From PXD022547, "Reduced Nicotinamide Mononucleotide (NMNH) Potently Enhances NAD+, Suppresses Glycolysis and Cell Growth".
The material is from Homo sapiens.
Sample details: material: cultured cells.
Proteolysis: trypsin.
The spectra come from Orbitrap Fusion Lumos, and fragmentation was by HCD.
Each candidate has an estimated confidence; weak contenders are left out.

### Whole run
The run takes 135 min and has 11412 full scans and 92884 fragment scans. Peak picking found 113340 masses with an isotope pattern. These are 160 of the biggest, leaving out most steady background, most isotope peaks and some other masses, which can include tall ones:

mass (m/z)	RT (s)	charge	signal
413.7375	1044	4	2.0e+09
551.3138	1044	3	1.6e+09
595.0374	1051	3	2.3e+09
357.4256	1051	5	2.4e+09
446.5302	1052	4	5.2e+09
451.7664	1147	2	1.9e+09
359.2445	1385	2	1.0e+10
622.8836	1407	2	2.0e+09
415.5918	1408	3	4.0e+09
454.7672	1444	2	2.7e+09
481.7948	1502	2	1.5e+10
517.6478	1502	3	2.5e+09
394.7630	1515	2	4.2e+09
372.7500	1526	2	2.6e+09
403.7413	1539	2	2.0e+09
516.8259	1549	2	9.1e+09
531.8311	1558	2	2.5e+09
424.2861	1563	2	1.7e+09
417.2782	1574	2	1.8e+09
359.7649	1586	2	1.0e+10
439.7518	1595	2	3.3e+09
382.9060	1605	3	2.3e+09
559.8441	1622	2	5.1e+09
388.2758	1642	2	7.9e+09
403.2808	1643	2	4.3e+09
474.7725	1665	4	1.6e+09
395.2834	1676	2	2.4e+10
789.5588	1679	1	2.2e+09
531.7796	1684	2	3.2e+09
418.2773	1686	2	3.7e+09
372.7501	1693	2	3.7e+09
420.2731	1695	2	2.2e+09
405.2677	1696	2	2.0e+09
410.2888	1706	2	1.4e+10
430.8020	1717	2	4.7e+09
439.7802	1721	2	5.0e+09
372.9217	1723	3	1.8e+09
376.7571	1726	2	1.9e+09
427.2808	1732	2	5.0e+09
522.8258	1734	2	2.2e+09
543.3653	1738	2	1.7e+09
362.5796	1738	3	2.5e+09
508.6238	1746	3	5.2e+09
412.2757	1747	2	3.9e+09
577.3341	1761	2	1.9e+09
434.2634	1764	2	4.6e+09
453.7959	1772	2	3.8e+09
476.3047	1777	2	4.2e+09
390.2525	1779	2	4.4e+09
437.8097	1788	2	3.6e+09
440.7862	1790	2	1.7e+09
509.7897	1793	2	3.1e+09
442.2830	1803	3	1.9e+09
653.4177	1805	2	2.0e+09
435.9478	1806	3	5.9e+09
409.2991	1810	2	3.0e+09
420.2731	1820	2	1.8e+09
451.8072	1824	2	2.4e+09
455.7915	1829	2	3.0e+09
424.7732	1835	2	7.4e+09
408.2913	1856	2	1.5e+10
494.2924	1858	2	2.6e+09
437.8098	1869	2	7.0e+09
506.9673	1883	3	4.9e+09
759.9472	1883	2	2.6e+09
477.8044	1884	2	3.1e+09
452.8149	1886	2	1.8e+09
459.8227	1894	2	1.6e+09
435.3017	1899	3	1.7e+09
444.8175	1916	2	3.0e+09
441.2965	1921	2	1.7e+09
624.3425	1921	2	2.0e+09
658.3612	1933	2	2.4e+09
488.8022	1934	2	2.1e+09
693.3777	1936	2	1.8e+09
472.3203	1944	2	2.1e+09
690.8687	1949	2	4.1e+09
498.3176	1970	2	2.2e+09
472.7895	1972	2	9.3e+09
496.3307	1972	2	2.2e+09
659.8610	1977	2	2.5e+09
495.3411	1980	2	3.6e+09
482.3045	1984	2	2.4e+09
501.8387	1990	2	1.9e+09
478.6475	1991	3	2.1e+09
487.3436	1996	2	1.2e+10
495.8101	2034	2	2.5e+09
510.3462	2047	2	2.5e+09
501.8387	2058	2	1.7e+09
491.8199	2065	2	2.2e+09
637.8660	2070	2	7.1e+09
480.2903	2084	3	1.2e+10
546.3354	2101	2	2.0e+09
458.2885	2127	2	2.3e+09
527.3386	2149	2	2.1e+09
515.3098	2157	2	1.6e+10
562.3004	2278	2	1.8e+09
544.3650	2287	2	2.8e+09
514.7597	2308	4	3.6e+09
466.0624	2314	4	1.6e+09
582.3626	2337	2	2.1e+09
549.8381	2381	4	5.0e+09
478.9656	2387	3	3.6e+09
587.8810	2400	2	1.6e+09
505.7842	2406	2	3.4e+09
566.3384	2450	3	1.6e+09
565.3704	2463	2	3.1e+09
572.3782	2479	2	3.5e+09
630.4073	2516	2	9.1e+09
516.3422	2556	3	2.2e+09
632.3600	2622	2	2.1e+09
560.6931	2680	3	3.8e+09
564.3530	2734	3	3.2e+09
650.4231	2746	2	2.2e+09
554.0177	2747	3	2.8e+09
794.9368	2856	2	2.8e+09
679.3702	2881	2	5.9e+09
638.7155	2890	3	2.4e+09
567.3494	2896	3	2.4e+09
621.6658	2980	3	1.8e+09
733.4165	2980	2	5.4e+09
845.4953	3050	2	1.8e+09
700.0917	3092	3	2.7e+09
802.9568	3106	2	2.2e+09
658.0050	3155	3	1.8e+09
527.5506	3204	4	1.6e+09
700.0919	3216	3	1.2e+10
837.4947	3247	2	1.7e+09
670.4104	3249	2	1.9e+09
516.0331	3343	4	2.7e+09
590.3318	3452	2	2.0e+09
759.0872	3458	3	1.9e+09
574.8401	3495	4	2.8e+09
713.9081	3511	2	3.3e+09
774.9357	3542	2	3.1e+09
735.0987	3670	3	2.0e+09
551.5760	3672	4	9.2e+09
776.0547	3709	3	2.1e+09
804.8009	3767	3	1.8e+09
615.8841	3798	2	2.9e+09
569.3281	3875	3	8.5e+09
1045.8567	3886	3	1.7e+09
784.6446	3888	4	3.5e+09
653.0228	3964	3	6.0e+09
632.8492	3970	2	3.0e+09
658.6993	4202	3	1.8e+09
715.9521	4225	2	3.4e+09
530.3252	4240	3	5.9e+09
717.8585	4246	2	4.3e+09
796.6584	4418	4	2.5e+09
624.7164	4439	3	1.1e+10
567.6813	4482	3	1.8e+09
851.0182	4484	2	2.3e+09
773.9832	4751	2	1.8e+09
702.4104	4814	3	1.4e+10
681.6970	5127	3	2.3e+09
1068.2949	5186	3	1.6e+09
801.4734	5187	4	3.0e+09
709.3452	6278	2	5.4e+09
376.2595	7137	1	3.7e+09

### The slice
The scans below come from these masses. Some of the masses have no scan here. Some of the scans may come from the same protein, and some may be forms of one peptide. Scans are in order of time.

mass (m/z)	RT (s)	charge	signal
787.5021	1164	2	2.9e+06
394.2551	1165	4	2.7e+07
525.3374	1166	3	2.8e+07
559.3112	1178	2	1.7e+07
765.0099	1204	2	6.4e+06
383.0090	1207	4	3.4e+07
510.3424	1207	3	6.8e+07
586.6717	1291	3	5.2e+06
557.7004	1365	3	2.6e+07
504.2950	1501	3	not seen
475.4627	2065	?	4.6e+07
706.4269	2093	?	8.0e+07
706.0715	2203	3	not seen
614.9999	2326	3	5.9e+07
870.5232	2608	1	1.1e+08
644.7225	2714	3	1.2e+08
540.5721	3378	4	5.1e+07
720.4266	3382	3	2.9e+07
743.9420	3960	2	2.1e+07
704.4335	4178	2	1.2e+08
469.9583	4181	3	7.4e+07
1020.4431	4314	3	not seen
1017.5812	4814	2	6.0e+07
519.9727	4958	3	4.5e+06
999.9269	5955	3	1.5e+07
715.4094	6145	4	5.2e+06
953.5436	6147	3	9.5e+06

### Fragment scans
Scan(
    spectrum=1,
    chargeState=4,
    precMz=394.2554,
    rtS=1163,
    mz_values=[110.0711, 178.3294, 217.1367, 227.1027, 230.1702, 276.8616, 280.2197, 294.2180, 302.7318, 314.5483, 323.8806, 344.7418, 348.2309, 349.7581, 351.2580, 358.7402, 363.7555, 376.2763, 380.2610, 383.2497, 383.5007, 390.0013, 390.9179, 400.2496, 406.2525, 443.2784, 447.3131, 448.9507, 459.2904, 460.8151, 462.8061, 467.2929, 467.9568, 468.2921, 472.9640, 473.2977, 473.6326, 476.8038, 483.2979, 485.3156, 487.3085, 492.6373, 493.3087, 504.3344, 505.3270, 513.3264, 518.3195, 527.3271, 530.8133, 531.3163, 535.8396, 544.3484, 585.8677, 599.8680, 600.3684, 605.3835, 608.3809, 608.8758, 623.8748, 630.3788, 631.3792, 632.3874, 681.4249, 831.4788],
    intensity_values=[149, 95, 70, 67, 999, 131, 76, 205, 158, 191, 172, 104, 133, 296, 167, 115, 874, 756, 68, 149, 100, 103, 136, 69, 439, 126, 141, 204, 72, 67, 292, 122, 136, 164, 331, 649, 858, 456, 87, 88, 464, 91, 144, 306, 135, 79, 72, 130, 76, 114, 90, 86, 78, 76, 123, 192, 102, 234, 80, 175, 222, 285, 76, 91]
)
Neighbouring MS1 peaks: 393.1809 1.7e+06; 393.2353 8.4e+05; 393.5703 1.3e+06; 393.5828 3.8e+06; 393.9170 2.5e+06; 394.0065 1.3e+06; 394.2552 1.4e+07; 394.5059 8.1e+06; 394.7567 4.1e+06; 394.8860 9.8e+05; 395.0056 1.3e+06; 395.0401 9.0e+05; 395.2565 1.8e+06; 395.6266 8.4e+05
Peaks accounted for: 376.2763 -> y1 +K[+229.1629]; 504.3344 -> y2 +Q; 605.3835 -> y3 +T; 831.4788 -> y5 +PE; 294.2180 -> b1 2+ +[+229.1629]-K[+229.1629]; 485.3156 -> b4 2+ +RPE; 323.8806 -> b4 3+; 535.8396 -> b5 2+ +T; 599.8680 -> b6 2+ +Q; 400.2496 -> b6 3+; 487.3085 -> y2-NH3; 363.7555 -> b2-NH3 2+; 476.8038 -> b4-NH3 2+; 527.3271 -> b5-NH3 2+; 390.0013 -> precursor-NH3 4+; 230.1702 -> whole tag
Candidates, best first:
  [+229.1629]-K[+229.1629]RPETQK[+229.1629]: 99%
Protein: DNA damage-binding protein 2 (DDB2, Q92466)

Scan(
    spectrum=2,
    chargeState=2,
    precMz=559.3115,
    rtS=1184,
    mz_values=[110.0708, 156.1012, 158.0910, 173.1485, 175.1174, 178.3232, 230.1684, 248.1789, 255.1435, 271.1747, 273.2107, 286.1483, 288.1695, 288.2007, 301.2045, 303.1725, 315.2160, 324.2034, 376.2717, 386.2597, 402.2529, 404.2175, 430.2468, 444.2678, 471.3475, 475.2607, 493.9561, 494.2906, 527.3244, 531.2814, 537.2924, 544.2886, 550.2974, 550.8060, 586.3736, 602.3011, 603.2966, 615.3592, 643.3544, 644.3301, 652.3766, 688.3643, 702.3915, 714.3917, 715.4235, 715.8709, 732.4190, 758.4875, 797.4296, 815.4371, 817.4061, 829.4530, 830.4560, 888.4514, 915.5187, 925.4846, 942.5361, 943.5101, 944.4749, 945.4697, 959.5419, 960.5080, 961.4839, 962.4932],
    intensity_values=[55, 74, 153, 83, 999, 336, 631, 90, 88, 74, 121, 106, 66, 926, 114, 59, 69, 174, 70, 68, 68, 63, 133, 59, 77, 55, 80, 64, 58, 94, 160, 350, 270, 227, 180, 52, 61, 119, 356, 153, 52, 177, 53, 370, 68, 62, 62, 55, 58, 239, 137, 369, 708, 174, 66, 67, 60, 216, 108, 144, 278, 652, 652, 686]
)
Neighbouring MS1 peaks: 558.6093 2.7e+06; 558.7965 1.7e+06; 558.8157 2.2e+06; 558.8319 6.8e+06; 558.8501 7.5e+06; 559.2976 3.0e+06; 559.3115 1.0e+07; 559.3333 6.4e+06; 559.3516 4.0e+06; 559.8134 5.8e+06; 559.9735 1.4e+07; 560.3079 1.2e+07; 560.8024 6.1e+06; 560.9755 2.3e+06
Peaks accounted for: 175.1174 -> y1 +R; 303.1725 -> y2 +Q; 404.2175 -> y3 +T; 475.2607 -> y4 +A; 688.3643 -> y6 +NV; 817.4061 -> y7 +E; 301.2045 -> b1 +[+229.1629]-A; 430.2468 -> b2 +E; 544.2886 -> b3 +N; 643.3544 -> b4 +V; 714.3917 -> b5 +A; 815.4371 -> b6 +T; 158.0910 -> y1-NH3; 286.1483 -> y2-NH3; 797.4296 -> b6-H2O; 925.4846 -> b7-H2O; 273.2107 -> a1; 402.2529 -> a2; 615.3592 -> a4; 550.2974 -> precursor-H2O 2+; 230.1684 -> whole tag
Candidates, best first:
  [+229.1629]-AENVATQR: 99%
Protein: Zinc finger protein 106 (ZNF106, Q9H2Y7)

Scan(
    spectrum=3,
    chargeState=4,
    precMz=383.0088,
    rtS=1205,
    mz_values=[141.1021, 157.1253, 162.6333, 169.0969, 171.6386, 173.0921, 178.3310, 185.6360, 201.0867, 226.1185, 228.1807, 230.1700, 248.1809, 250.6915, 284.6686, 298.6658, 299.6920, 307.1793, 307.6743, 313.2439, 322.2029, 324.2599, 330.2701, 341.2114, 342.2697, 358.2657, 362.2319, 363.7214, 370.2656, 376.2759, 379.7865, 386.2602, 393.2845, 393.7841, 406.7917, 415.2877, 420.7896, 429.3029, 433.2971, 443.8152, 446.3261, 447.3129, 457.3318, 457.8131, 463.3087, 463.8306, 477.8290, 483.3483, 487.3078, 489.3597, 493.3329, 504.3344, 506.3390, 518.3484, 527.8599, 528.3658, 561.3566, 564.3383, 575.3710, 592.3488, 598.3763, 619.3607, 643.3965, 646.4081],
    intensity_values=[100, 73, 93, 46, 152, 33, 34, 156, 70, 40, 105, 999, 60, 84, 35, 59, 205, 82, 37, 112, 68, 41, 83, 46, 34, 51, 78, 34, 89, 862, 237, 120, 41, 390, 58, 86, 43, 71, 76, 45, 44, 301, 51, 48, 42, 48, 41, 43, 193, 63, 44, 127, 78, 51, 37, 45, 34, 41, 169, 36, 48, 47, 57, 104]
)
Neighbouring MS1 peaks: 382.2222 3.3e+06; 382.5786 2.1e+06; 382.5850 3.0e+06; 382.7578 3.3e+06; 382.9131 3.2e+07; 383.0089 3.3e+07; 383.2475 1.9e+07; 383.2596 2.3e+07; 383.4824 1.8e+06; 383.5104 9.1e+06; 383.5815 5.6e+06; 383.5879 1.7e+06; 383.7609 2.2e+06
Peaks accounted for: 376.2759 -> y1 +K[+229.1629]; 447.3129 -> y2 +A; 518.3484 -> y3 +A; 575.3710 -> y4 +G; 646.4081 -> y5 +A; 429.3029 -> b2 +AK[+229.1629]; 393.7841 -> b3 2+ +K[+229.1629]; 477.8290 -> b5 2+ +PA; 506.3390 -> b6 2+ +G; 358.2657 -> y1-H2O; 363.7214 -> y6-NH3 2+; 226.1185 -> internal PAG; 230.1700 -> whole tag
Candidates, best first:
  AK[+229.1629]K[+229.1629]PAGAAK[+229.1629]: 99%
Protein: Histone H1.4 (H1-4, P10412)

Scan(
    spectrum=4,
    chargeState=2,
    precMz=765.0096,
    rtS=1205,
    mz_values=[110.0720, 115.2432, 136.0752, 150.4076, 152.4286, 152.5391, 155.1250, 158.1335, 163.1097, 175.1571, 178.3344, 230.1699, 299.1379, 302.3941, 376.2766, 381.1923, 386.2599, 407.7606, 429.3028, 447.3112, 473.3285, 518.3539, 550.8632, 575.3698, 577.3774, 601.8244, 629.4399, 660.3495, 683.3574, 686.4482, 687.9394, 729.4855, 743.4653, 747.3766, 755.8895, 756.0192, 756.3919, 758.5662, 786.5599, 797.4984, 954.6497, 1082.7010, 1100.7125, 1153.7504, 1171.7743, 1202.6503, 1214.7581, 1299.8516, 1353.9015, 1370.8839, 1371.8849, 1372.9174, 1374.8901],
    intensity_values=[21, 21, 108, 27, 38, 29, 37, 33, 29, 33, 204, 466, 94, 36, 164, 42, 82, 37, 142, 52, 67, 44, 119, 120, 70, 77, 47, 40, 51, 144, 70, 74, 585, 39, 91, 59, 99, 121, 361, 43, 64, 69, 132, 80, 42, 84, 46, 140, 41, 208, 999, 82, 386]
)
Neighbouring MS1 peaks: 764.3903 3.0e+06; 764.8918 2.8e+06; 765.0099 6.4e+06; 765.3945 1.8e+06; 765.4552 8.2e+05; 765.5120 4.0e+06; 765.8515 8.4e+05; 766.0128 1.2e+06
Same neutral mass as scan 3, in a different charge state and at about the same time. Shared peaks include that scan's b2, y1, y2, y3 and y4.
Peaks accounted for: 376.2766 -> y1 +K[+229.1629]; 447.3112 -> y2 +A; 518.3539 -> y3 +A; 575.3698 -> y4 +G; 743.4653 -> y6 +PA; 1100.7125 -> y7 +K[+229.1629]; 550.8632 -> y7 2+; 729.4855 -> y8 2+ +K[+229.1629]; 429.3028 -> b2 +AK[+229.1629]; 786.5599 -> b3 +K[+229.1629]; 954.6497 -> b5 +PA; 1082.7010 -> b7 +GA; 1153.7504 -> b8 +A; 577.3774 -> b8 2+; 758.5662 -> a3; 756.0192 -> precursor-H2O 2+; 230.1699 -> whole tag
Candidates, best first:
  AK[+229.1629]K[+229.1629]PAGAAK[+229.1629]: 99%
Protein: Histone H1.4 (H1-4, P10412)

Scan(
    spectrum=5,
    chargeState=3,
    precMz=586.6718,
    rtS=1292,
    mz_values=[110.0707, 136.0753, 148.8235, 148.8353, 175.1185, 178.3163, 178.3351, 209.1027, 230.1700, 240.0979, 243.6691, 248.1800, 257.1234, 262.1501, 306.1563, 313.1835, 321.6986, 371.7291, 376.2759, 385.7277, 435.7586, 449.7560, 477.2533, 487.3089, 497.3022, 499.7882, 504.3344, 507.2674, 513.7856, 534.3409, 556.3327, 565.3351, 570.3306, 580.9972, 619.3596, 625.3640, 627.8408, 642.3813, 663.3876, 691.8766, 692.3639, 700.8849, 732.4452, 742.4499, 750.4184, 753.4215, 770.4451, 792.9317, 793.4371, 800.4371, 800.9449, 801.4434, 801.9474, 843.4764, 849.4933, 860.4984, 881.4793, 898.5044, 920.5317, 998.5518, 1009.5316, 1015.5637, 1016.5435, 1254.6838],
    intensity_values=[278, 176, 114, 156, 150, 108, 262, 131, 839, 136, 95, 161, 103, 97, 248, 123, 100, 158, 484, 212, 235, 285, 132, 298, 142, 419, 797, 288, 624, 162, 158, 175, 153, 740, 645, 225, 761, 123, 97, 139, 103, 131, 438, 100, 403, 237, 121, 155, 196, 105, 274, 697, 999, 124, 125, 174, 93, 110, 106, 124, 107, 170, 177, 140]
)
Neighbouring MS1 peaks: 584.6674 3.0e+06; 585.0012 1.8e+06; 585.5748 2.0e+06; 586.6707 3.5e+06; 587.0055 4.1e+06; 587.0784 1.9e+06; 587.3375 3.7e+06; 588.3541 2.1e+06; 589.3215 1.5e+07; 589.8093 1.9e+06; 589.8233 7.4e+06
Peaks accounted for: 376.2759 -> y1 +K[+229.1629]; 504.3344 -> y2 +Q; 619.3596 -> y3 +D; 732.4452 -> y4 +L; 860.4984 -> y5 +Q; 642.3813 -> b3 +[+229.1629]-RQQ; 321.6986 -> b3 2+; 770.4451 -> b4 +Q; 385.7277 -> b4 2+; 898.5044 -> b5 +Q; 449.7560 -> b5 2+; 513.7856 -> b6 2+ +Q; 570.3306 -> b7 2+ +L; 1254.6838 -> b8 +D; 627.8408 -> b8 2+; 691.8766 -> b9 2+ +Q; 487.3089 -> y2-NH3; 843.4764 -> y5-NH3; 497.3022 -> b2-NH3; 625.3640 -> b3-NH3; 313.1835 -> b3-NH3 2+; 753.4215 -> b4-NH3; 881.4793 -> b5-NH3; 1009.5316 -> b6-NH3; 742.4499 -> a4; 580.9972 -> precursor-NH3 3+; 257.1234 -> internal QQ; 230.1700 -> whole tag
Candidates, best first:
  [+229.1629]-RQQQQQLDQK[+229.1629]: 99%
Protein: Protein HIRA (HIRA, P54198)

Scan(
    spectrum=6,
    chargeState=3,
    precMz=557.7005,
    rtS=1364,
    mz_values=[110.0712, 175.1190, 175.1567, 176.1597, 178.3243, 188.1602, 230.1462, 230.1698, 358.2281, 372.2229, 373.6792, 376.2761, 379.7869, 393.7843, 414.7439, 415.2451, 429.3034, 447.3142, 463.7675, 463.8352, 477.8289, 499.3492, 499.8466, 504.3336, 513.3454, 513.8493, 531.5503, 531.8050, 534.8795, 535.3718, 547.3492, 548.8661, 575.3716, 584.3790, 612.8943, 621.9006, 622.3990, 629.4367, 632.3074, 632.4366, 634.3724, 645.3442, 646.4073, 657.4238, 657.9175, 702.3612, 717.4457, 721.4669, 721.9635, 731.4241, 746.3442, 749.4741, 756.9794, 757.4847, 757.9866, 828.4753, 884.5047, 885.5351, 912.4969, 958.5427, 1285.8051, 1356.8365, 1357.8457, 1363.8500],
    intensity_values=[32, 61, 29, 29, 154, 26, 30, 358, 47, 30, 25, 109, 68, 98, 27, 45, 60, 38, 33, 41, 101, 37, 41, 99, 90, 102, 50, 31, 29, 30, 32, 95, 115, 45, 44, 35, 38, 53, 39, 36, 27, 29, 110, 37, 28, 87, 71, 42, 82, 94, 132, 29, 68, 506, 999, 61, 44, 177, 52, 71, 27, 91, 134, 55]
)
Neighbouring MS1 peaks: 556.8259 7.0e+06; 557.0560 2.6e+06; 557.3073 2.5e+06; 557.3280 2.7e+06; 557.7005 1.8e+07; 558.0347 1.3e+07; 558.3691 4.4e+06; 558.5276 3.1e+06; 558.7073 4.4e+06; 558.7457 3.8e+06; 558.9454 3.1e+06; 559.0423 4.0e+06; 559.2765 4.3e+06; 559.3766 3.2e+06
Peaks accounted for: 376.2761 -> y1 +K[+229.1629]; 447.3142 -> y2 +A; 504.3336 -> y3 +G; 575.3716 -> y4 +A; 646.4073 -> y5 +A; 717.4457 -> y6 +A; 885.5351 -> y8 +PA; 621.9006 -> y9 2+ +K[+229.1629]; 429.3034 -> b2 +AK[+229.1629]; 393.7843 -> b3 2+ +K[+229.1629]; 477.8289 -> b5 2+ +PA; 513.3454 -> b6 2+ +A; 548.8661 -> b7 2+ +A; 584.3790 -> b8 2+ +A; 612.8943 -> b9 2+ +G; 230.1698 -> whole tag; 513.8493 -> b6 2+ 13C; 622.3990 -> y9 2+ 13C
Candidates, best first:
  AK[+229.1629]K[+229.1629]PAAAAGAK[+229.1629]: 99%
Protein: Histone H1.4 (H1-4, P10412)

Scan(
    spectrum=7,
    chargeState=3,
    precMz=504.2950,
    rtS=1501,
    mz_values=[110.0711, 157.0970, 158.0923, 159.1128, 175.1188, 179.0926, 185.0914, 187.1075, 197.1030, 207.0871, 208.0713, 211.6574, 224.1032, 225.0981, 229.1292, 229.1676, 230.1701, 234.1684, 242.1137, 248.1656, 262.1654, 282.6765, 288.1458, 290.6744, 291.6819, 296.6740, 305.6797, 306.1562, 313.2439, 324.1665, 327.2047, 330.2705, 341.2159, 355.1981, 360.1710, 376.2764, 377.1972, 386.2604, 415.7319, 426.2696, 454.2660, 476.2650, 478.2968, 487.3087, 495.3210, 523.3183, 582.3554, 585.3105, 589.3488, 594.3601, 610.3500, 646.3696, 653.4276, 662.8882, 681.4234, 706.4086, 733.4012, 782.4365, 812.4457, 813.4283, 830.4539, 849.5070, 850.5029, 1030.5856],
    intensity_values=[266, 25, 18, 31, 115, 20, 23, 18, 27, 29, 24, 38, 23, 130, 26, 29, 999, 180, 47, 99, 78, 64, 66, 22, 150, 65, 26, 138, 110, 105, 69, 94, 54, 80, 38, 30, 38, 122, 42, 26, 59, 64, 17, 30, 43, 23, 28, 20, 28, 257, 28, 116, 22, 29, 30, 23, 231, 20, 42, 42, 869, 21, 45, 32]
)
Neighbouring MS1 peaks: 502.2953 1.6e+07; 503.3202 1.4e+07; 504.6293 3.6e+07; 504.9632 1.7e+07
Peaks accounted for: 175.1188 -> y1 +R; 377.1972 -> y3 +MA; 476.2650 -> y4 +V; 589.3488 -> y5 +L; 646.3696 -> y6 +G; 733.4012 -> y7 +S; 830.4539 -> y8 +P; 415.7319 -> y8 2+; 594.3601 -> y9 2+ +K[+229.1629]; 662.8882 -> y10 2+ +H; 706.4086 -> y11 2+ +S; 187.1075 -> b2 +VS; 324.1665 -> b3 +H; 681.4234 -> b4 +K[+229.1629]; 341.2159 -> b4 2+; 158.0923 -> y1-NH3; 229.1292 -> y2-NH3; 360.1710 -> y3-NH3; 812.4457 -> y8-H2O; 813.4283 -> y8-NH3; 306.1562 -> b3-H2O; 159.1128 -> a2; 653.4276 -> a4; 157.0970 -> internal PS-CO; 185.0914 -> internal PS; 197.1030 -> internal SH-CO; 207.0871 -> internal SH-H2O; 224.1032 -> internal PSG-H2O; 225.0981 -> internal SH; 242.1137 -> internal PSG; 355.1981 -> internal PSGL; 454.2660 -> internal PSGLV; 495.3210 -> internal HK[+229.1629]; 582.3554 -> internal SHK[+229.1629]; 585.3105 -> internal PSGLVM; 110.0711 -> imm. H; 230.1701 -> whole tag
Candidates, best first:
  VSHK[+229.1629]PSGLVMAR: 99%
Protein: Dual specificity mitogen-activated protein kinase kinase 1 (MAP2K1, Q02750)

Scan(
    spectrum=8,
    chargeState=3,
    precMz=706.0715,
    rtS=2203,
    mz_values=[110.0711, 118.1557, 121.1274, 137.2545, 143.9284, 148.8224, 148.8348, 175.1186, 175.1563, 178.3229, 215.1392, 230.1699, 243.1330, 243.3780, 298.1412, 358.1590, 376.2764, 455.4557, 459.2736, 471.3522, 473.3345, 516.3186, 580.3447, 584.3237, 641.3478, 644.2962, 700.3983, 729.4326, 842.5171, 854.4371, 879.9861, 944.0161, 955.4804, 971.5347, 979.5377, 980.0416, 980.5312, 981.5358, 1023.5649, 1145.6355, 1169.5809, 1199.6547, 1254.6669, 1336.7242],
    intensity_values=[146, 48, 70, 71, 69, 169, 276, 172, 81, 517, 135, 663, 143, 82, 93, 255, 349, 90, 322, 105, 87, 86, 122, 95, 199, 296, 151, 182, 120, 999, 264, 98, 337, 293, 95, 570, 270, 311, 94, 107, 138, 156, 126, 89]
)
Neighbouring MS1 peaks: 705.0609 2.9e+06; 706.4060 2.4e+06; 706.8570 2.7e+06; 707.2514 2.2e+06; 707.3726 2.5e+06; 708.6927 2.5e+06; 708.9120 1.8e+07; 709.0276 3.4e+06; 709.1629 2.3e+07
Peaks accounted for: 376.2764 -> y1 +K[+229.1629]; 459.2736 -> y5 2+; 1145.6355 -> y7 +LD; 879.9861 -> y12 2+; 471.3522 -> b2 +K[+229.1629]L; 729.4326 -> b4 +EE; 842.5171 -> b5 +L; 1199.6547 -> b8 +ELD; 700.3983 -> precursor-NH3 3+; 230.1699 -> whole tag
Candidates, best first:
  K[+229.1629]LEELELDEQQRK[+229.1629]: 85%
Protein: Dual specificity mitogen-activated protein kinase kinase 1 (MAP2K1, Q02750)

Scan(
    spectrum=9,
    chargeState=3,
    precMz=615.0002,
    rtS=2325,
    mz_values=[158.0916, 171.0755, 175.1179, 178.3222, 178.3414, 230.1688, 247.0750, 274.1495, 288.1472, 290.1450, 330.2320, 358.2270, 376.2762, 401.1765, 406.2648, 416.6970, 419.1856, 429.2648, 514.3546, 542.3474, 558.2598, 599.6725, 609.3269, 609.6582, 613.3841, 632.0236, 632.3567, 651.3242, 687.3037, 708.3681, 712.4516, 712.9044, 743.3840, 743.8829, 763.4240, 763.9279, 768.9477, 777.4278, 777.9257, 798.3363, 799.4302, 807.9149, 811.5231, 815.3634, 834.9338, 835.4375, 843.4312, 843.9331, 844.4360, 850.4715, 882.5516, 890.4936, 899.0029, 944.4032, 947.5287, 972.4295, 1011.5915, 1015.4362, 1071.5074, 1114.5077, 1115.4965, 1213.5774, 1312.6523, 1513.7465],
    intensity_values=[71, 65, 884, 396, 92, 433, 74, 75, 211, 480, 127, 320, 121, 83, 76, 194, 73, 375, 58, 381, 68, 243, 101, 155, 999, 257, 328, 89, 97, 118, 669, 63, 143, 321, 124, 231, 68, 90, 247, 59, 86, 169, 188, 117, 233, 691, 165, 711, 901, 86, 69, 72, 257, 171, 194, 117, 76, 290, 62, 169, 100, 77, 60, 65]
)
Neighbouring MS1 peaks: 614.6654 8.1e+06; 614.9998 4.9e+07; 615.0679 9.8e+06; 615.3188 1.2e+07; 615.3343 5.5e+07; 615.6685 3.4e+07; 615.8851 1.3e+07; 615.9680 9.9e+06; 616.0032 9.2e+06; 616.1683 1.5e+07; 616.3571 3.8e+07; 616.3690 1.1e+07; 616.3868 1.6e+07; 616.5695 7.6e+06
Peaks accounted for: 175.1179 -> y1 +R; 290.1450 -> y2 +D; 419.1856 -> y3 +E; 288.1472 -> y4 2+ +R; 416.6970 -> y6 2+ +QE; 651.3242 -> y11 2+; 743.3840 -> y13 2+ +AL; 358.2270 -> b1 +[+229.1629]-Q; 429.2648 -> b2 +A; 542.3474 -> b3 +L; 613.3841 -> b4 +A; 712.4516 -> b5 +V; 811.5231 -> b6 +V; 882.5516 -> b7 +A; 1011.5915 -> b8 +E; 712.9044 -> b11 2+ +QER; 777.4278 -> b12 2+ +E; 834.9338 -> b13 2+ +D; 158.0916 -> y1-NH3; 401.1765 -> y3-H2O; 558.2598 -> y4-NH3; 687.3037 -> y5-NH3; 815.3634 -> y6-NH3; 944.4032 -> y7-NH3; 1015.4362 -> y8-NH3; 1114.5077 -> y9-NH3; 1213.5774 -> y10-NH3; 330.2320 -> a1; 514.3546 -> a3; 609.3269 -> precursor-NH3 3+; 230.1688 -> whole tag; 609.6582 -> precursor-NH3 3+ 13C
Candidates, best first:
  [+229.1629]-QALAVVAEQEREDR: 99%
Protein: Tumor necrosis factor alpha-induced protein 2 (TNFAIP2, Q03169)

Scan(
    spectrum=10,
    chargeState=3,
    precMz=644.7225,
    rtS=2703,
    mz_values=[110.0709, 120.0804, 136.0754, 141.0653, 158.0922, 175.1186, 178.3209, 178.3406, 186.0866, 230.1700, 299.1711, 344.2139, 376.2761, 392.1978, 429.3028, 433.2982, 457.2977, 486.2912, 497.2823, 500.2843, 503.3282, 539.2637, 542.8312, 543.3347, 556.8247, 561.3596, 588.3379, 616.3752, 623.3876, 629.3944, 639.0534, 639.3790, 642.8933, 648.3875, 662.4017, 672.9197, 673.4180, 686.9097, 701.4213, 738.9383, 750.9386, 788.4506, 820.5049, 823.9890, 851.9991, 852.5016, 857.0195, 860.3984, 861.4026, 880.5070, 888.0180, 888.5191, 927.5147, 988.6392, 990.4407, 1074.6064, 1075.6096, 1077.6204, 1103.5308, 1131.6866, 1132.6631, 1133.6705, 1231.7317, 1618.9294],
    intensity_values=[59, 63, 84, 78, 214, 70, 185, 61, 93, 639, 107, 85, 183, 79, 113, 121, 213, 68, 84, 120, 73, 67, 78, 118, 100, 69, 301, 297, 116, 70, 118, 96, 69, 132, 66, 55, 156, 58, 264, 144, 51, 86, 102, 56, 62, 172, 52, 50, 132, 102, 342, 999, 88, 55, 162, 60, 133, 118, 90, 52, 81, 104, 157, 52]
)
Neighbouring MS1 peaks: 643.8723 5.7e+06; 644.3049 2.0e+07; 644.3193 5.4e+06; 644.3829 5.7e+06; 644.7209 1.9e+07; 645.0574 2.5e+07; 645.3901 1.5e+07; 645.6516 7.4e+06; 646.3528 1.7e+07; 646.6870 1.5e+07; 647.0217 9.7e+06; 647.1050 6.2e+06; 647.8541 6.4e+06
Peaks accounted for: 376.2761 -> y1 +K[+229.1629]; 433.2982 -> y2 +G; 561.3596 -> y3 +Q; 648.3875 -> y4 +S; 503.3282 -> y5 2+ +K[+229.1629]; 1231.7317 -> y7 +PE; 616.3752 -> y7 2+; 672.9197 -> y8 2+ +L; 344.2139 -> b2 +[+229.1629]-GG; 457.2977 -> b3 +I; 588.3379 -> b4 +M; 701.4213 -> b5 +L; 927.5147 -> b7 +PE; 642.8933 -> b8 2+ +K[+229.1629]; 429.3028 -> a3; 639.0534 -> precursor-NH3 3+; 230.1700 -> whole tag
Candidates, best first:
  [+229.1629]-GGIMLPEK[+229.1629]SQGK[+229.1629]: 99%
Protein: 10 kDa heat shock protein, mitochondrial (HSPE1, P61604)

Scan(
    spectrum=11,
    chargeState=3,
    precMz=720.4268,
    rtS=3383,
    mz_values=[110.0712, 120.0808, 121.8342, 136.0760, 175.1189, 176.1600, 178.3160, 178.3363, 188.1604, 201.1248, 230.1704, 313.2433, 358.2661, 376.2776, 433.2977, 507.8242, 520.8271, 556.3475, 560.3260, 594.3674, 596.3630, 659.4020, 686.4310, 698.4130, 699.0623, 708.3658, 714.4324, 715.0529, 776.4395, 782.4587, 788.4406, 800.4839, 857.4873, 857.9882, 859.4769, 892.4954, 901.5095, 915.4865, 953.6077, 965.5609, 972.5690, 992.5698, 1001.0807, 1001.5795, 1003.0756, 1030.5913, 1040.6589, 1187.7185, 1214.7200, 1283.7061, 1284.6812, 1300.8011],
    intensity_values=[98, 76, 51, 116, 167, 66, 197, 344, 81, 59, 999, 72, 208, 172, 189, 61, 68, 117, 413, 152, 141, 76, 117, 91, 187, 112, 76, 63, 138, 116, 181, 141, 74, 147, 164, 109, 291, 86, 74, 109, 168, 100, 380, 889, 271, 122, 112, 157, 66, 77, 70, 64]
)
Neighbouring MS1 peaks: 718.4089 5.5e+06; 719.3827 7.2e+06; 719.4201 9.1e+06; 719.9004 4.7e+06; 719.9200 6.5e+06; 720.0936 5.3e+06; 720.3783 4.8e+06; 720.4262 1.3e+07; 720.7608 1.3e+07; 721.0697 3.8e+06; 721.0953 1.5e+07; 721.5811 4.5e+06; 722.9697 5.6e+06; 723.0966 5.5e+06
Peaks accounted for: 376.2776 -> y1 +K[+229.1629]; 433.2977 -> y2 +G; 596.3630 -> y3 +Y; 953.6077 -> y4 +K[+229.1629]; 1040.6589 -> y5 +S; 520.8271 -> y5 2+; 1187.7185 -> y6 +F; 594.3674 -> y6 2+; 1300.8011 -> y7 +I; 686.4310 -> y8 2+ +A; 800.4839 -> y10 2+ +VE; 857.9882 -> y11 2+ +D; 901.5095 -> y12 2+ +S; 560.3260 -> b3 +K[+229.1629]SD; 659.4020 -> b4 +V; 788.4406 -> b5 +E; 859.4769 -> b6 +A; 972.5690 -> b7 +I; 782.4587 -> b10 2+ +FSK[+229.1629]; 892.4954 -> b12 2+ +YG; 358.2661 -> y1-H2O; 714.4324 -> precursor-H2O 3+; 120.0808 -> imm. F; 136.0760 -> imm. Y; 230.1704 -> whole tag
Candidates, best first:
  K[+229.1629]SDVEAIFSK[+229.1629]YGK[+229.1629]: 80%
  [+229.1629]-KSDVEAIFSK[+229.1629]YGK[+229.1629]: 20%
Protein: Heterogeneous nuclear ribonucleoproteins C1/C2 (HNRNPC, P07910) (or a close relative)

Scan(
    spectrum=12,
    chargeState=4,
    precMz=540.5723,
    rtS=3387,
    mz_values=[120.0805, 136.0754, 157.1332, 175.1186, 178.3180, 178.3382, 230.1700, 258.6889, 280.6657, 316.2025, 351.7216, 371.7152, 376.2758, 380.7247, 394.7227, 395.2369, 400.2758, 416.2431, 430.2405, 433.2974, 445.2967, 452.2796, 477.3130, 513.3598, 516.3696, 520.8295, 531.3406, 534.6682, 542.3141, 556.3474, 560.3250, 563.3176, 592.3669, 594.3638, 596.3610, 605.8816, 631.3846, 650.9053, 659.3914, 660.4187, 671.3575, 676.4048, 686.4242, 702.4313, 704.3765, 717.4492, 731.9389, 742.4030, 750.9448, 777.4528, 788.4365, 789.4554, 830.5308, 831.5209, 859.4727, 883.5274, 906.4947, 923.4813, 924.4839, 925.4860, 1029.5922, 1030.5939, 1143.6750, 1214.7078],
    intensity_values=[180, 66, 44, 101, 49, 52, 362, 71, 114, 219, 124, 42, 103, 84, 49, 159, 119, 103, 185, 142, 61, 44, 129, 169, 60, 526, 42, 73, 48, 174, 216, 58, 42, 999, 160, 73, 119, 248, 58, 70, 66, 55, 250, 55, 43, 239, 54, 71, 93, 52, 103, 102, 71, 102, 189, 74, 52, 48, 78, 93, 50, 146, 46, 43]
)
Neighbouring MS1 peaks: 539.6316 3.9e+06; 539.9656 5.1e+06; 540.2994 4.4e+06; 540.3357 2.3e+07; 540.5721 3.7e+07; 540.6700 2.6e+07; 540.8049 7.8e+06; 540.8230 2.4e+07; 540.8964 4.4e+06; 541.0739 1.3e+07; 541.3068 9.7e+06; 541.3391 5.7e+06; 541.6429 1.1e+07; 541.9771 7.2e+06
Peaks accounted for: 376.2758 -> y1 +K[+229.1629]; 433.2974 -> y2 +G; 596.3610 -> y3 +Y; 477.3130 -> y4 2+ +K[+229.1629]; 520.8295 -> y5 2+ +S; 594.3638 -> y6 2+ +F; 650.9053 -> y7 2+ +I; 686.4242 -> y8 2+ +A; 750.9448 -> y9 2+ +E; 445.2967 -> b2 +K[+229.1629]S; 560.3250 -> b3 +D; 280.6657 -> b3 2+; 659.3914 -> b4 +V; 788.4365 -> b5 +E; 394.7227 -> b5 2+; 859.4727 -> b6 +A; 430.2405 -> b6 2+; 542.3141 -> b3-H2O; 592.3669 -> internal FSK[+229.1629]; 120.0805 -> imm. F; 136.0754 -> imm. Y; 230.1700 -> whole tag
Candidates, best first:
  K[+229.1629]SDVEAIFSK[+229.1629]YGK[+229.1629]: 98%
Protein: Heterogeneous nuclear ribonucleoproteins C1/C2 (HNRNPC, P07910) (or a close relative)

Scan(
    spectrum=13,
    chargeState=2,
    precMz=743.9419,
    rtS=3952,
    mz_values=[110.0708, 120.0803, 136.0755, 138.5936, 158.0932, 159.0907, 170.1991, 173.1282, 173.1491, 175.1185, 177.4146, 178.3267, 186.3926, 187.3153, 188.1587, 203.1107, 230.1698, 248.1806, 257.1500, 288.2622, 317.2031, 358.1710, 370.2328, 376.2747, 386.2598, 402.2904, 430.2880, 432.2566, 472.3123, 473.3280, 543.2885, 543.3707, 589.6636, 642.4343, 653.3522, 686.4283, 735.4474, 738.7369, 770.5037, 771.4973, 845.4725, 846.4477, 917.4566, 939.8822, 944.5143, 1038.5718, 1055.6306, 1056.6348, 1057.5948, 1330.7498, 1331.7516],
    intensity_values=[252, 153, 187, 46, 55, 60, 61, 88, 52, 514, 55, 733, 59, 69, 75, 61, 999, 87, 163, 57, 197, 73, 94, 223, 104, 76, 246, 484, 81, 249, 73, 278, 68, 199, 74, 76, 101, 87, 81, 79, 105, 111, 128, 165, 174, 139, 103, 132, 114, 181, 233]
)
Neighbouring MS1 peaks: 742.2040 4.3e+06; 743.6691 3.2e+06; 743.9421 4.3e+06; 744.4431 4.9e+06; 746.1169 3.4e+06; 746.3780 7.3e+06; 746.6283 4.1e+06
Peaks accounted for: 175.1185 -> y1 +R; 432.2566 -> y4 +GSI; 944.5143 -> y10; 1057.5948 -> y11 +I; 317.2031 -> b1 +[+229.1629]-S; 430.2880 -> b2 +L; 543.3707 -> b3 +I; 642.4343 -> b4 +V; 770.5037 -> b6 +AG; 1055.6306 -> b9 +LGD; 158.0932 -> y1-NH3; 402.2904 -> a2; 230.1698 -> whole tag; 1056.6348 -> b9 13C
Candidates, best first:
  [+229.1629]-SLIVAGLGDGSIR: 99%
Protein: Regulatory-associated protein of mTOR (RPTOR, Q8N122)

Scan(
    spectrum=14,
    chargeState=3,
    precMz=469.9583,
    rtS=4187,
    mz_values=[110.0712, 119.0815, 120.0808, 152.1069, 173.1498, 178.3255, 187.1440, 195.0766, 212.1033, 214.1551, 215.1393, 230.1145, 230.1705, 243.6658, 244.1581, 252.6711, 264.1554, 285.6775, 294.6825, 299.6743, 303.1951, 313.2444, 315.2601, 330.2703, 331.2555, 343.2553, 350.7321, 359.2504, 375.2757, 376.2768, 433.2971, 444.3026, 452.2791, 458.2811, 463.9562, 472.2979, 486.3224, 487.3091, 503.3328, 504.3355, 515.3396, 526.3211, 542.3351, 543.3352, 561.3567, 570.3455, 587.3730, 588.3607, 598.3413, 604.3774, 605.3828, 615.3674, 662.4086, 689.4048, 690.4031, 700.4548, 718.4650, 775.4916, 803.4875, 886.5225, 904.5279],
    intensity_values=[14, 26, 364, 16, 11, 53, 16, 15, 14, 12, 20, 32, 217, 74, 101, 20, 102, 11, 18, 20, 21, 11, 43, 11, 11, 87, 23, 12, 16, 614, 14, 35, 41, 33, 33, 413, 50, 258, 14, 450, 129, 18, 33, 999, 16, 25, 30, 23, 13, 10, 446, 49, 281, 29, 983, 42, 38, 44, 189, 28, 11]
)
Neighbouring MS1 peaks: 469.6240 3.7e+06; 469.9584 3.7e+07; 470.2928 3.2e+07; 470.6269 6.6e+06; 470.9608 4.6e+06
Peaks accounted for: 376.2768 -> y1 +K[+229.1629]; 504.3355 -> y2 +Q; 252.6711 -> y2 2+; 605.3828 -> y3 +T; 303.1951 -> y3 2+; 718.4650 -> y4 +L; 343.2553 -> b1 +[+229.1629]-L; 472.2979 -> b2 +E; 543.3352 -> b3 +A; 690.4031 -> b4 +F; 803.4875 -> b5 +L; 904.5279 -> b6 +T; 359.2504 -> y1-NH3; 486.3224 -> y2-H2O; 487.3091 -> y2-NH3; 244.1581 -> y2-NH3 2+; 587.3730 -> y3-H2O; 588.3607 -> y3-NH3; 294.6825 -> y3-NH3 2+; 700.4548 -> y4-H2O; 350.7321 -> y4-H2O 2+; 886.5225 -> b6-H2O; 315.2601 -> a1; 444.3026 -> a2; 515.3396 -> a3; 662.4086 -> a4; 775.4916 -> a5; 463.9562 -> precursor-H2O 3+; 187.1440 -> internal LT-CO; 212.1033 -> internal TQ-H2O; 215.1393 -> internal LT; 230.1145 -> internal TQ; 120.0808 -> imm. F; 230.1705 -> whole tag
Candidates, best first:
  [+229.1629]-LEAFLTQK[+229.1629]: 99%
Protein: Dual specificity mitogen-activated protein kinase kinase 1 (MAP2K1, Q02750) (or a close relative)

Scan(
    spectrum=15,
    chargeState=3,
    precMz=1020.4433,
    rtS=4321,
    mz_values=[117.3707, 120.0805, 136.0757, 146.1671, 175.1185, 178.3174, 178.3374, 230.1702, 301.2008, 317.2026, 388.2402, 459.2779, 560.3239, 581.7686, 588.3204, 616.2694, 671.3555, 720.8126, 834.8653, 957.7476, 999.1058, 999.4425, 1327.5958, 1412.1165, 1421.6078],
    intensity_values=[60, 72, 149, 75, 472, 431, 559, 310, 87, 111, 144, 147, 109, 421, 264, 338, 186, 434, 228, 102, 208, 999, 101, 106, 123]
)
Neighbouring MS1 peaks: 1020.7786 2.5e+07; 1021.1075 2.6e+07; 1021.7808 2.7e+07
Peaks accounted for: 175.1185 -> y1 +R; 616.2694 -> y4 +YYD; 581.7686 -> y8 2+; 720.8126 -> y10 2+ +YD; 834.8653 -> y12 2+ +LD; 317.2026 -> b1 +[+229.1629]-S; 388.2402 -> b2 +A; 459.2779 -> b3 +A; 588.3204 -> b4 +E; 671.3555 -> b5-CH4SO; 1327.5958 -> b11-CH4SO; 560.3239 -> a4; 120.0805 -> imm. F; 136.0757 -> imm. Y; 230.1702 -> whole tag
Candidates, best first:
  [+229.1629]-SAAEM[+15.9949]YGSSFDLDYDFQRDYYDR: 90%
Protein: a variant or close relative of Heterogeneous nuclear ribonucleoproteins C1/C2 (HNRNPC, P07910)

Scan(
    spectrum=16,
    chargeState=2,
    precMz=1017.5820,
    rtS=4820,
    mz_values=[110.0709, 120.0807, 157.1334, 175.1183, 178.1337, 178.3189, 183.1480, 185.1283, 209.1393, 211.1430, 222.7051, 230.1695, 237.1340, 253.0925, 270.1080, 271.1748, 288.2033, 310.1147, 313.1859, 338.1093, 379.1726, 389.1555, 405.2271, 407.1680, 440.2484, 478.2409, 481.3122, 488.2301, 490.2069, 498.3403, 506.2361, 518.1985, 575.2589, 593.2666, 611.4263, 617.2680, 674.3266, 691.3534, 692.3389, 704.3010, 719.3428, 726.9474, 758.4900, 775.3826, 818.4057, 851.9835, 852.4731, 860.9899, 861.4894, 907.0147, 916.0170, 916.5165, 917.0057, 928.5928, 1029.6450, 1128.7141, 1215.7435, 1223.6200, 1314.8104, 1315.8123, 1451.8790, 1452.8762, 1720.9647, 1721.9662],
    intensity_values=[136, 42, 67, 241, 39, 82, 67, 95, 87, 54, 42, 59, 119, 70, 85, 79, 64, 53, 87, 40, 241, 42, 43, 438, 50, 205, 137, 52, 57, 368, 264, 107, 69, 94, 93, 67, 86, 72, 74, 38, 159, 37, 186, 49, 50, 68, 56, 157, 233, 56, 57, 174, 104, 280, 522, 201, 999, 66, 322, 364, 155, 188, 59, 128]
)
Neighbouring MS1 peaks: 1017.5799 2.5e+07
Peaks accounted for: no ion series assigned
Candidates, best first: unassigned

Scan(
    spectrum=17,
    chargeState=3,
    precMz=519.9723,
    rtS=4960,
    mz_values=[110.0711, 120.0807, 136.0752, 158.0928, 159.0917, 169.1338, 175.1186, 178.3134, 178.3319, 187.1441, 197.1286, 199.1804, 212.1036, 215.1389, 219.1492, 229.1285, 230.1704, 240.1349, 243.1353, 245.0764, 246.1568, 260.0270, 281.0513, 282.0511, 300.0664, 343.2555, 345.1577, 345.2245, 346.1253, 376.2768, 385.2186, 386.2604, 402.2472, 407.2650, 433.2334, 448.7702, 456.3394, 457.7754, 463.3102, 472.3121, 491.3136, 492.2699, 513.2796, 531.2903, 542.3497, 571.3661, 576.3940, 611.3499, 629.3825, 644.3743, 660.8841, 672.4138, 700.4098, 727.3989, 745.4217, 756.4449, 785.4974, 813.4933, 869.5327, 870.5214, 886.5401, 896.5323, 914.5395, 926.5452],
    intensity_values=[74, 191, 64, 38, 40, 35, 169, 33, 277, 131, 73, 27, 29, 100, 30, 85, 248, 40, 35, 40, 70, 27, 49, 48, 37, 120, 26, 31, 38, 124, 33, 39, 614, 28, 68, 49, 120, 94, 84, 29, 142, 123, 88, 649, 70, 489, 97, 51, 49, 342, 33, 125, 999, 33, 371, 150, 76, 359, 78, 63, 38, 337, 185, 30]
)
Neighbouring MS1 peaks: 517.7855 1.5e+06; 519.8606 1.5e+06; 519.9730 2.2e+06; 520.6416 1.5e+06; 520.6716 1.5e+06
Peaks accounted for: 175.1186 -> y1 +R; 246.1568 -> y2 +A; 345.2245 -> y3 +V; 402.2472 -> y4 +G; 531.2903 -> y5 +E; 644.3743 -> y6 +L; 745.4217 -> y7 +T; 343.2555 -> b1 +[+229.1629]-L; 456.3394 -> b2 +L; 571.3661 -> b3 +D; 700.4098 -> b4 +E; 813.4933 -> b5 +L; 914.5395 -> b6 +T; 158.0928 -> y1-NH3; 229.1285 -> y2-NH3; 385.2186 -> y4-NH3; 513.2796 -> y5-H2O; 896.5323 -> b6-H2O; 672.4138 -> a4; 785.4974 -> a5; 187.1441 -> internal LT-CO; 197.1286 -> internal LT-H2O; 215.1389 -> internal LT; 243.1353 -> internal EL; 245.0764 -> internal DE; 230.1704 -> whole tag
Candidates, best first:
  [+229.1629]-LLDELTLEGVAR: 99%
Protein: NAD-dependent protein deacetylase sirtuin-2 (SIRT2, Q8IXJ6)

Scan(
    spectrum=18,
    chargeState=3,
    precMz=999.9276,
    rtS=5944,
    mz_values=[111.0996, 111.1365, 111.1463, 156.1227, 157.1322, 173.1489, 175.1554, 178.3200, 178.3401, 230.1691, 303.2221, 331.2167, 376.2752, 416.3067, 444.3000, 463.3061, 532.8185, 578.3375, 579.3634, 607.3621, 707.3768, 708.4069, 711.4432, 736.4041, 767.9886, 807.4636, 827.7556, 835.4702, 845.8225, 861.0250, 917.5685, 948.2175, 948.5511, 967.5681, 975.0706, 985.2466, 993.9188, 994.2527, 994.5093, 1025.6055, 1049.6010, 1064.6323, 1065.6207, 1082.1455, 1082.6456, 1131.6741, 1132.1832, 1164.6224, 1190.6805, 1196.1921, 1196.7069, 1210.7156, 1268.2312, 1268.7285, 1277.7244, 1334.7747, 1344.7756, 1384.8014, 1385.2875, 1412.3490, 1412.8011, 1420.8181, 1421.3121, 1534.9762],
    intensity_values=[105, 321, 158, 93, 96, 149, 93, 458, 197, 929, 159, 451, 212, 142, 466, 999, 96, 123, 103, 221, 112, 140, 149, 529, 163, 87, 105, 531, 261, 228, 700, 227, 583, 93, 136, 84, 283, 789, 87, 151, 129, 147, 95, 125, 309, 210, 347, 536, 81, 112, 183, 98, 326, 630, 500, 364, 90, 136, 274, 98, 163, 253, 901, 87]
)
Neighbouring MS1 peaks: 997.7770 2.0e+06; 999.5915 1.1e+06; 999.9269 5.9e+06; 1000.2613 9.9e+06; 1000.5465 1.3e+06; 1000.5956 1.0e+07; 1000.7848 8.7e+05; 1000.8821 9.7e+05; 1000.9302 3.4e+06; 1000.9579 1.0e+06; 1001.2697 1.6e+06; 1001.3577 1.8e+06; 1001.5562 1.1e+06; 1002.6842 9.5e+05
Peaks accounted for: no ion series assigned
Candidates, best first: unassigned

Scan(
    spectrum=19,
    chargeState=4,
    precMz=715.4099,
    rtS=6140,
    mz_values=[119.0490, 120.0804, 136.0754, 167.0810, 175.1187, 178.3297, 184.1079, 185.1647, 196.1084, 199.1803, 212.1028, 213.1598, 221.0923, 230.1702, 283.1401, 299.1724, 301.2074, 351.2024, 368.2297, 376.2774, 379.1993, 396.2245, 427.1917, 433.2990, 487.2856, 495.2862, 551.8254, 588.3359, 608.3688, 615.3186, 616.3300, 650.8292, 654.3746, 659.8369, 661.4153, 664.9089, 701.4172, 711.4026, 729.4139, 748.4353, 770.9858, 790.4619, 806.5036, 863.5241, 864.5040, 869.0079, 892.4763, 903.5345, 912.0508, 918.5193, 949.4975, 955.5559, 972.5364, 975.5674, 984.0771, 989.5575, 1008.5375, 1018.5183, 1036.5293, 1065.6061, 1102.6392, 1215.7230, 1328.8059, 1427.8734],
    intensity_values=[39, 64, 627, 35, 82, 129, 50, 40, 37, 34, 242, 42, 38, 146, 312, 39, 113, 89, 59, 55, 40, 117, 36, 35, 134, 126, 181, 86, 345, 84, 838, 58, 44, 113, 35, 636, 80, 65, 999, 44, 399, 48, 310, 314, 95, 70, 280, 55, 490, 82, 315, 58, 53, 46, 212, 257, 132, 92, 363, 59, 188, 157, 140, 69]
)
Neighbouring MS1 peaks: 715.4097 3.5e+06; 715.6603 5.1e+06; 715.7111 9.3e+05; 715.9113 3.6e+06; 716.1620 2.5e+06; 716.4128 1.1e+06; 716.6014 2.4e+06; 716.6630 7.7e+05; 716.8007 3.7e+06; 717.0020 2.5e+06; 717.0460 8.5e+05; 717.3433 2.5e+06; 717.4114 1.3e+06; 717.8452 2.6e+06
Peaks accounted for: 175.1187 -> y1 +R; 661.4153 -> y3 +K[+229.1629]E; 790.4619 -> y4 +E; 918.5193 -> y5 +Q; 989.5575 -> y6 +A; 495.2862 -> y6 2+; 1102.6392 -> y7 +I; 551.8254 -> y7 2+; 1215.7230 -> y8 +L; 608.3688 -> y8 2+; 1328.8059 -> y9 +L; 664.9089 -> y9 2+; 1427.8734 -> y10 +V; 770.9858 -> y11 2+ +L; 806.5036 -> y12 2+ +A; 863.5241 -> y13 2+ +N; 912.0508 -> y14 2+ +P; 984.0771 -> y16 2+ +GS; 1065.6061 -> y17 2+ +Y; 748.4353 -> y18 3+ +L; 301.2074 -> b1 +[+229.1629]-A; 487.2856 -> b2 +W; 616.3300 -> b3 +E; 729.4139 -> b4 +L; 892.4763 -> b5 +Y; 949.4975 -> b6 +G; 1036.5293 -> b7 +S; 972.5364 -> y6-NH3; 903.5345 -> y14-NH3 2+; 975.5674 -> y16-NH3 2+; 711.4026 -> b4-H2O; 1018.5183 -> b7-H2O; 588.3359 -> a3; 701.4172 -> a4; 1008.5375 -> a7; 184.1079 -> internal PN-CO; 185.1647 -> internal LV-CO; 212.1028 -> internal PN; 213.1598 -> internal LV; 221.0923 -> internal YG; 283.1401 -> internal PNA; 299.1724 -> internal NAL; 396.2245 -> internal PNAL; 136.0754 -> imm. Y; 230.1702 -> whole tag
Candidates, best first:
  [+229.1629]-AWELYGSPNALVLLIAQEK[+229.1629]ER: 99%
Protein: Glutathione synthetase (GSS, P48637)

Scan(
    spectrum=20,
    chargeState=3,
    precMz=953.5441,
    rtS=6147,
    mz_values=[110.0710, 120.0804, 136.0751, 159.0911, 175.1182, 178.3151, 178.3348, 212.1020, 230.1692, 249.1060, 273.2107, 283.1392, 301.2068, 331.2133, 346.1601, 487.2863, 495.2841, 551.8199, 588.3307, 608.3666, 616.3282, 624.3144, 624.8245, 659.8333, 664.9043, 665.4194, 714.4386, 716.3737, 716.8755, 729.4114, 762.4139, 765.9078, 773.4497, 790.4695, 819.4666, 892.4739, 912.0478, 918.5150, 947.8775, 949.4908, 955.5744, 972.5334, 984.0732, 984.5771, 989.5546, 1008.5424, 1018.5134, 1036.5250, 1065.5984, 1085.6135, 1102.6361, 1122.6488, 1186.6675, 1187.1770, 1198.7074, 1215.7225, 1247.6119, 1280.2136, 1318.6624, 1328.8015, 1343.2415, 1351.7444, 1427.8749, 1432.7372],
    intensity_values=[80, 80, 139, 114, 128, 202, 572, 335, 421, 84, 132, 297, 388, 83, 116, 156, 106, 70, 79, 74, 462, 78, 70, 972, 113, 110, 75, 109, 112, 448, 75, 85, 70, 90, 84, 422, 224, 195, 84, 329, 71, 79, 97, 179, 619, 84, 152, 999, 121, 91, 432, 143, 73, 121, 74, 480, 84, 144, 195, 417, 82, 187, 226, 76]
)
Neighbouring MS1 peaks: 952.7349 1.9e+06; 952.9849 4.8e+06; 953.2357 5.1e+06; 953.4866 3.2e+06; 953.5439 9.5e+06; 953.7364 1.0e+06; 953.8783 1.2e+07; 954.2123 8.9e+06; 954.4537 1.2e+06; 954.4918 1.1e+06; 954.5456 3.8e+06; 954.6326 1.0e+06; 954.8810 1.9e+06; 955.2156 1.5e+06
The same neutral mass as scan 19, in a different charge state and at about the same time. Shared peaks include scan 19's y8, y8 2+, y9, y9 2+, y10, y14 2+, y16 2+ and y17 2+.
Peaks accounted for: 175.1182 -> y1 +R; 331.2133 -> y3 2+ +K[+229.1629]E; 790.4695 -> y4 +E; 918.5150 -> y5 +Q; 989.5546 -> y6 +A; 495.2841 -> y6 2+; 1102.6361 -> y7 +I; 551.8199 -> y7 2+; 1215.7225 -> y8 +L; 608.3666 -> y8 2+; 1328.8015 -> y9 +L; 664.9043 -> y9 2+; 1427.8749 -> y10 +V; 714.4386 -> y10 2+; 912.0478 -> y14 2+; 955.5744 -> y15 2+ +S; 984.0732 -> y16 2+ +G; 1065.5984 -> y17 2+ +Y; 1186.6675 -> y19 2+ +EL; 301.2068 -> b1 +[+229.1629]-A; 487.2863 -> b2 +W; 616.3282 -> b3 +E; 729.4114 -> b4 +L; 892.4739 -> b5 +Y; 949.4908 -> b6 +G; 1036.5250 -> b7 +S; 1247.6119 -> b9 +PN; 1318.6624 -> b10 +A; 972.5334 -> y6-NH3; 1085.6135 -> y7-NH3; 1198.7074 -> y8-NH3; 1018.5134 -> b7-H2O; 273.2107 -> a1; 588.3307 -> a3; 947.8775 -> precursor-NH3 3+; 212.1020 -> internal PN; 283.1392 -> internal PNA; 136.0751 -> imm. Y; 159.0911 -> imm. W; 230.1692 -> whole tag; 984.5771 -> y16 2+ 13C; 1187.1770 -> y19 2+ 13C
Candidates, best first:
  [+229.1629]-AWELYGSPNALVLLIAQEK[+229.1629]ER: 99%
Protein: Glutathione synthetase (GSS, P48637)

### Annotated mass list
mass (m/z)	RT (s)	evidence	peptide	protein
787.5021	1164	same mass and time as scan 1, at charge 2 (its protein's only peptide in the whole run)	[+229.1629]-K[+229.1629]RPETQK[+229.1629]	DDB2 (rests on one peptide)
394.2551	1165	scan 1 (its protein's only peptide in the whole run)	[+229.1629]-K[+229.1629]RPETQK[+229.1629]	DDB2 (rests on one peptide)
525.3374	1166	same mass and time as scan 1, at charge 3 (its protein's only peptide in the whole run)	[+229.1629]-K[+229.1629]RPETQK[+229.1629]	DDB2 (rests on one peptide)
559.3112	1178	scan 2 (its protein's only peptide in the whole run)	[+229.1629]-AENVATQR	ZNF106 (rests on one peptide)
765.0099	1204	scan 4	AK[+229.1629]K[+229.1629]PAGAAK[+229.1629]	H1-4
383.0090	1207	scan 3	AK[+229.1629]K[+229.1629]PAGAAK[+229.1629]	H1-4
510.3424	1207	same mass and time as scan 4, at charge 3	AK[+229.1629]K[+229.1629]PAGAAK[+229.1629]	H1-4
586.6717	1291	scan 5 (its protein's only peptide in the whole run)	[+229.1629]-RQQQQQLDQK[+229.1629]	HIRA (rests on one peptide)
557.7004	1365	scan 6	AK[+229.1629]K[+229.1629]PAAAAGAK[+229.1629]	H1-4
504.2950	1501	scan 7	VSHK[+229.1629]PSGLVMAR	MAP2K1
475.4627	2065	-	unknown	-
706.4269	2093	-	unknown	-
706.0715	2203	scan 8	K[+229.1629]LEELELDEQQRK[+229.1629]	MAP2K1
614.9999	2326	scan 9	[+229.1629]-QALAVVAEQEREDR	TNFAIP2
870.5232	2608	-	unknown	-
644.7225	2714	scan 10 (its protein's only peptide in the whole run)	[+229.1629]-GGIMLPEK[+229.1629]SQGK[+229.1629]	HSPE1 (rests on one peptide)
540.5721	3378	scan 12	K[+229.1629]SDVEAIFSK[+229.1629]YGK[+229.1629]	HNRNPC (or a close relative)
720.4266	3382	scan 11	K[+229.1629]SDVEAIFSK[+229.1629]YGK[+229.1629] (site uncertain)	HNRNPC (or a close relative)
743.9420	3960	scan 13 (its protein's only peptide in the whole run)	[+229.1629]-SLIVAGLGDGSIR	RPTOR (rests on one peptide)
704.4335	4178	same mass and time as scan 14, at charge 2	[+229.1629]-LEAFLTQK[+229.1629]	MAP2K1 (or a close relative)
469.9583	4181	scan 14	[+229.1629]-LEAFLTQK[+229.1629]	MAP2K1 (or a close relative)
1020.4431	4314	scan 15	[+229.1629]-SAAEM[+15.9949]YGSSFDLDYDFQRDYYDR	a variant or close relative of HNRNPC
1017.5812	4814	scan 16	unknown	-
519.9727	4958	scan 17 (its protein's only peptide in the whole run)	[+229.1629]-LLDELTLEGVAR	SIRT2 (rests on one peptide)
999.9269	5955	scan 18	unknown	-
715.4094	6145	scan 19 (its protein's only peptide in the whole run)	[+229.1629]-AWELYGSPNALVLLIAQEK[+229.1629]ER	GSS (rests on one peptide)
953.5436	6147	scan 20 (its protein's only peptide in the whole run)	[+229.1629]-AWELYGSPNALVLLIAQEK[+229.1629]ER	GSS (rests on one peptide)

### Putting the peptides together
- Scans 3, 4 and 6: 2 peptides of Histone H1.4 (H1-4, P10412). These scans cover residues 128-136 and 158-168 of its 219 residues.
- Scans 7, 8 and 14: 3 peptides of Dual specificity mitogen-activated protein kinase kinase 1 (MAP2K1, Q02750). These scans cover residues 36-48, 50-57 and 85-96 of its 393 residues. 1 of the peptides could also come from a close relative.
- Scans 11, 12 and 15: 2 peptides of Heterogeneous nuclear ribonucleoproteins C1/C2 (HNRNPC, P07910) or of its close relatives.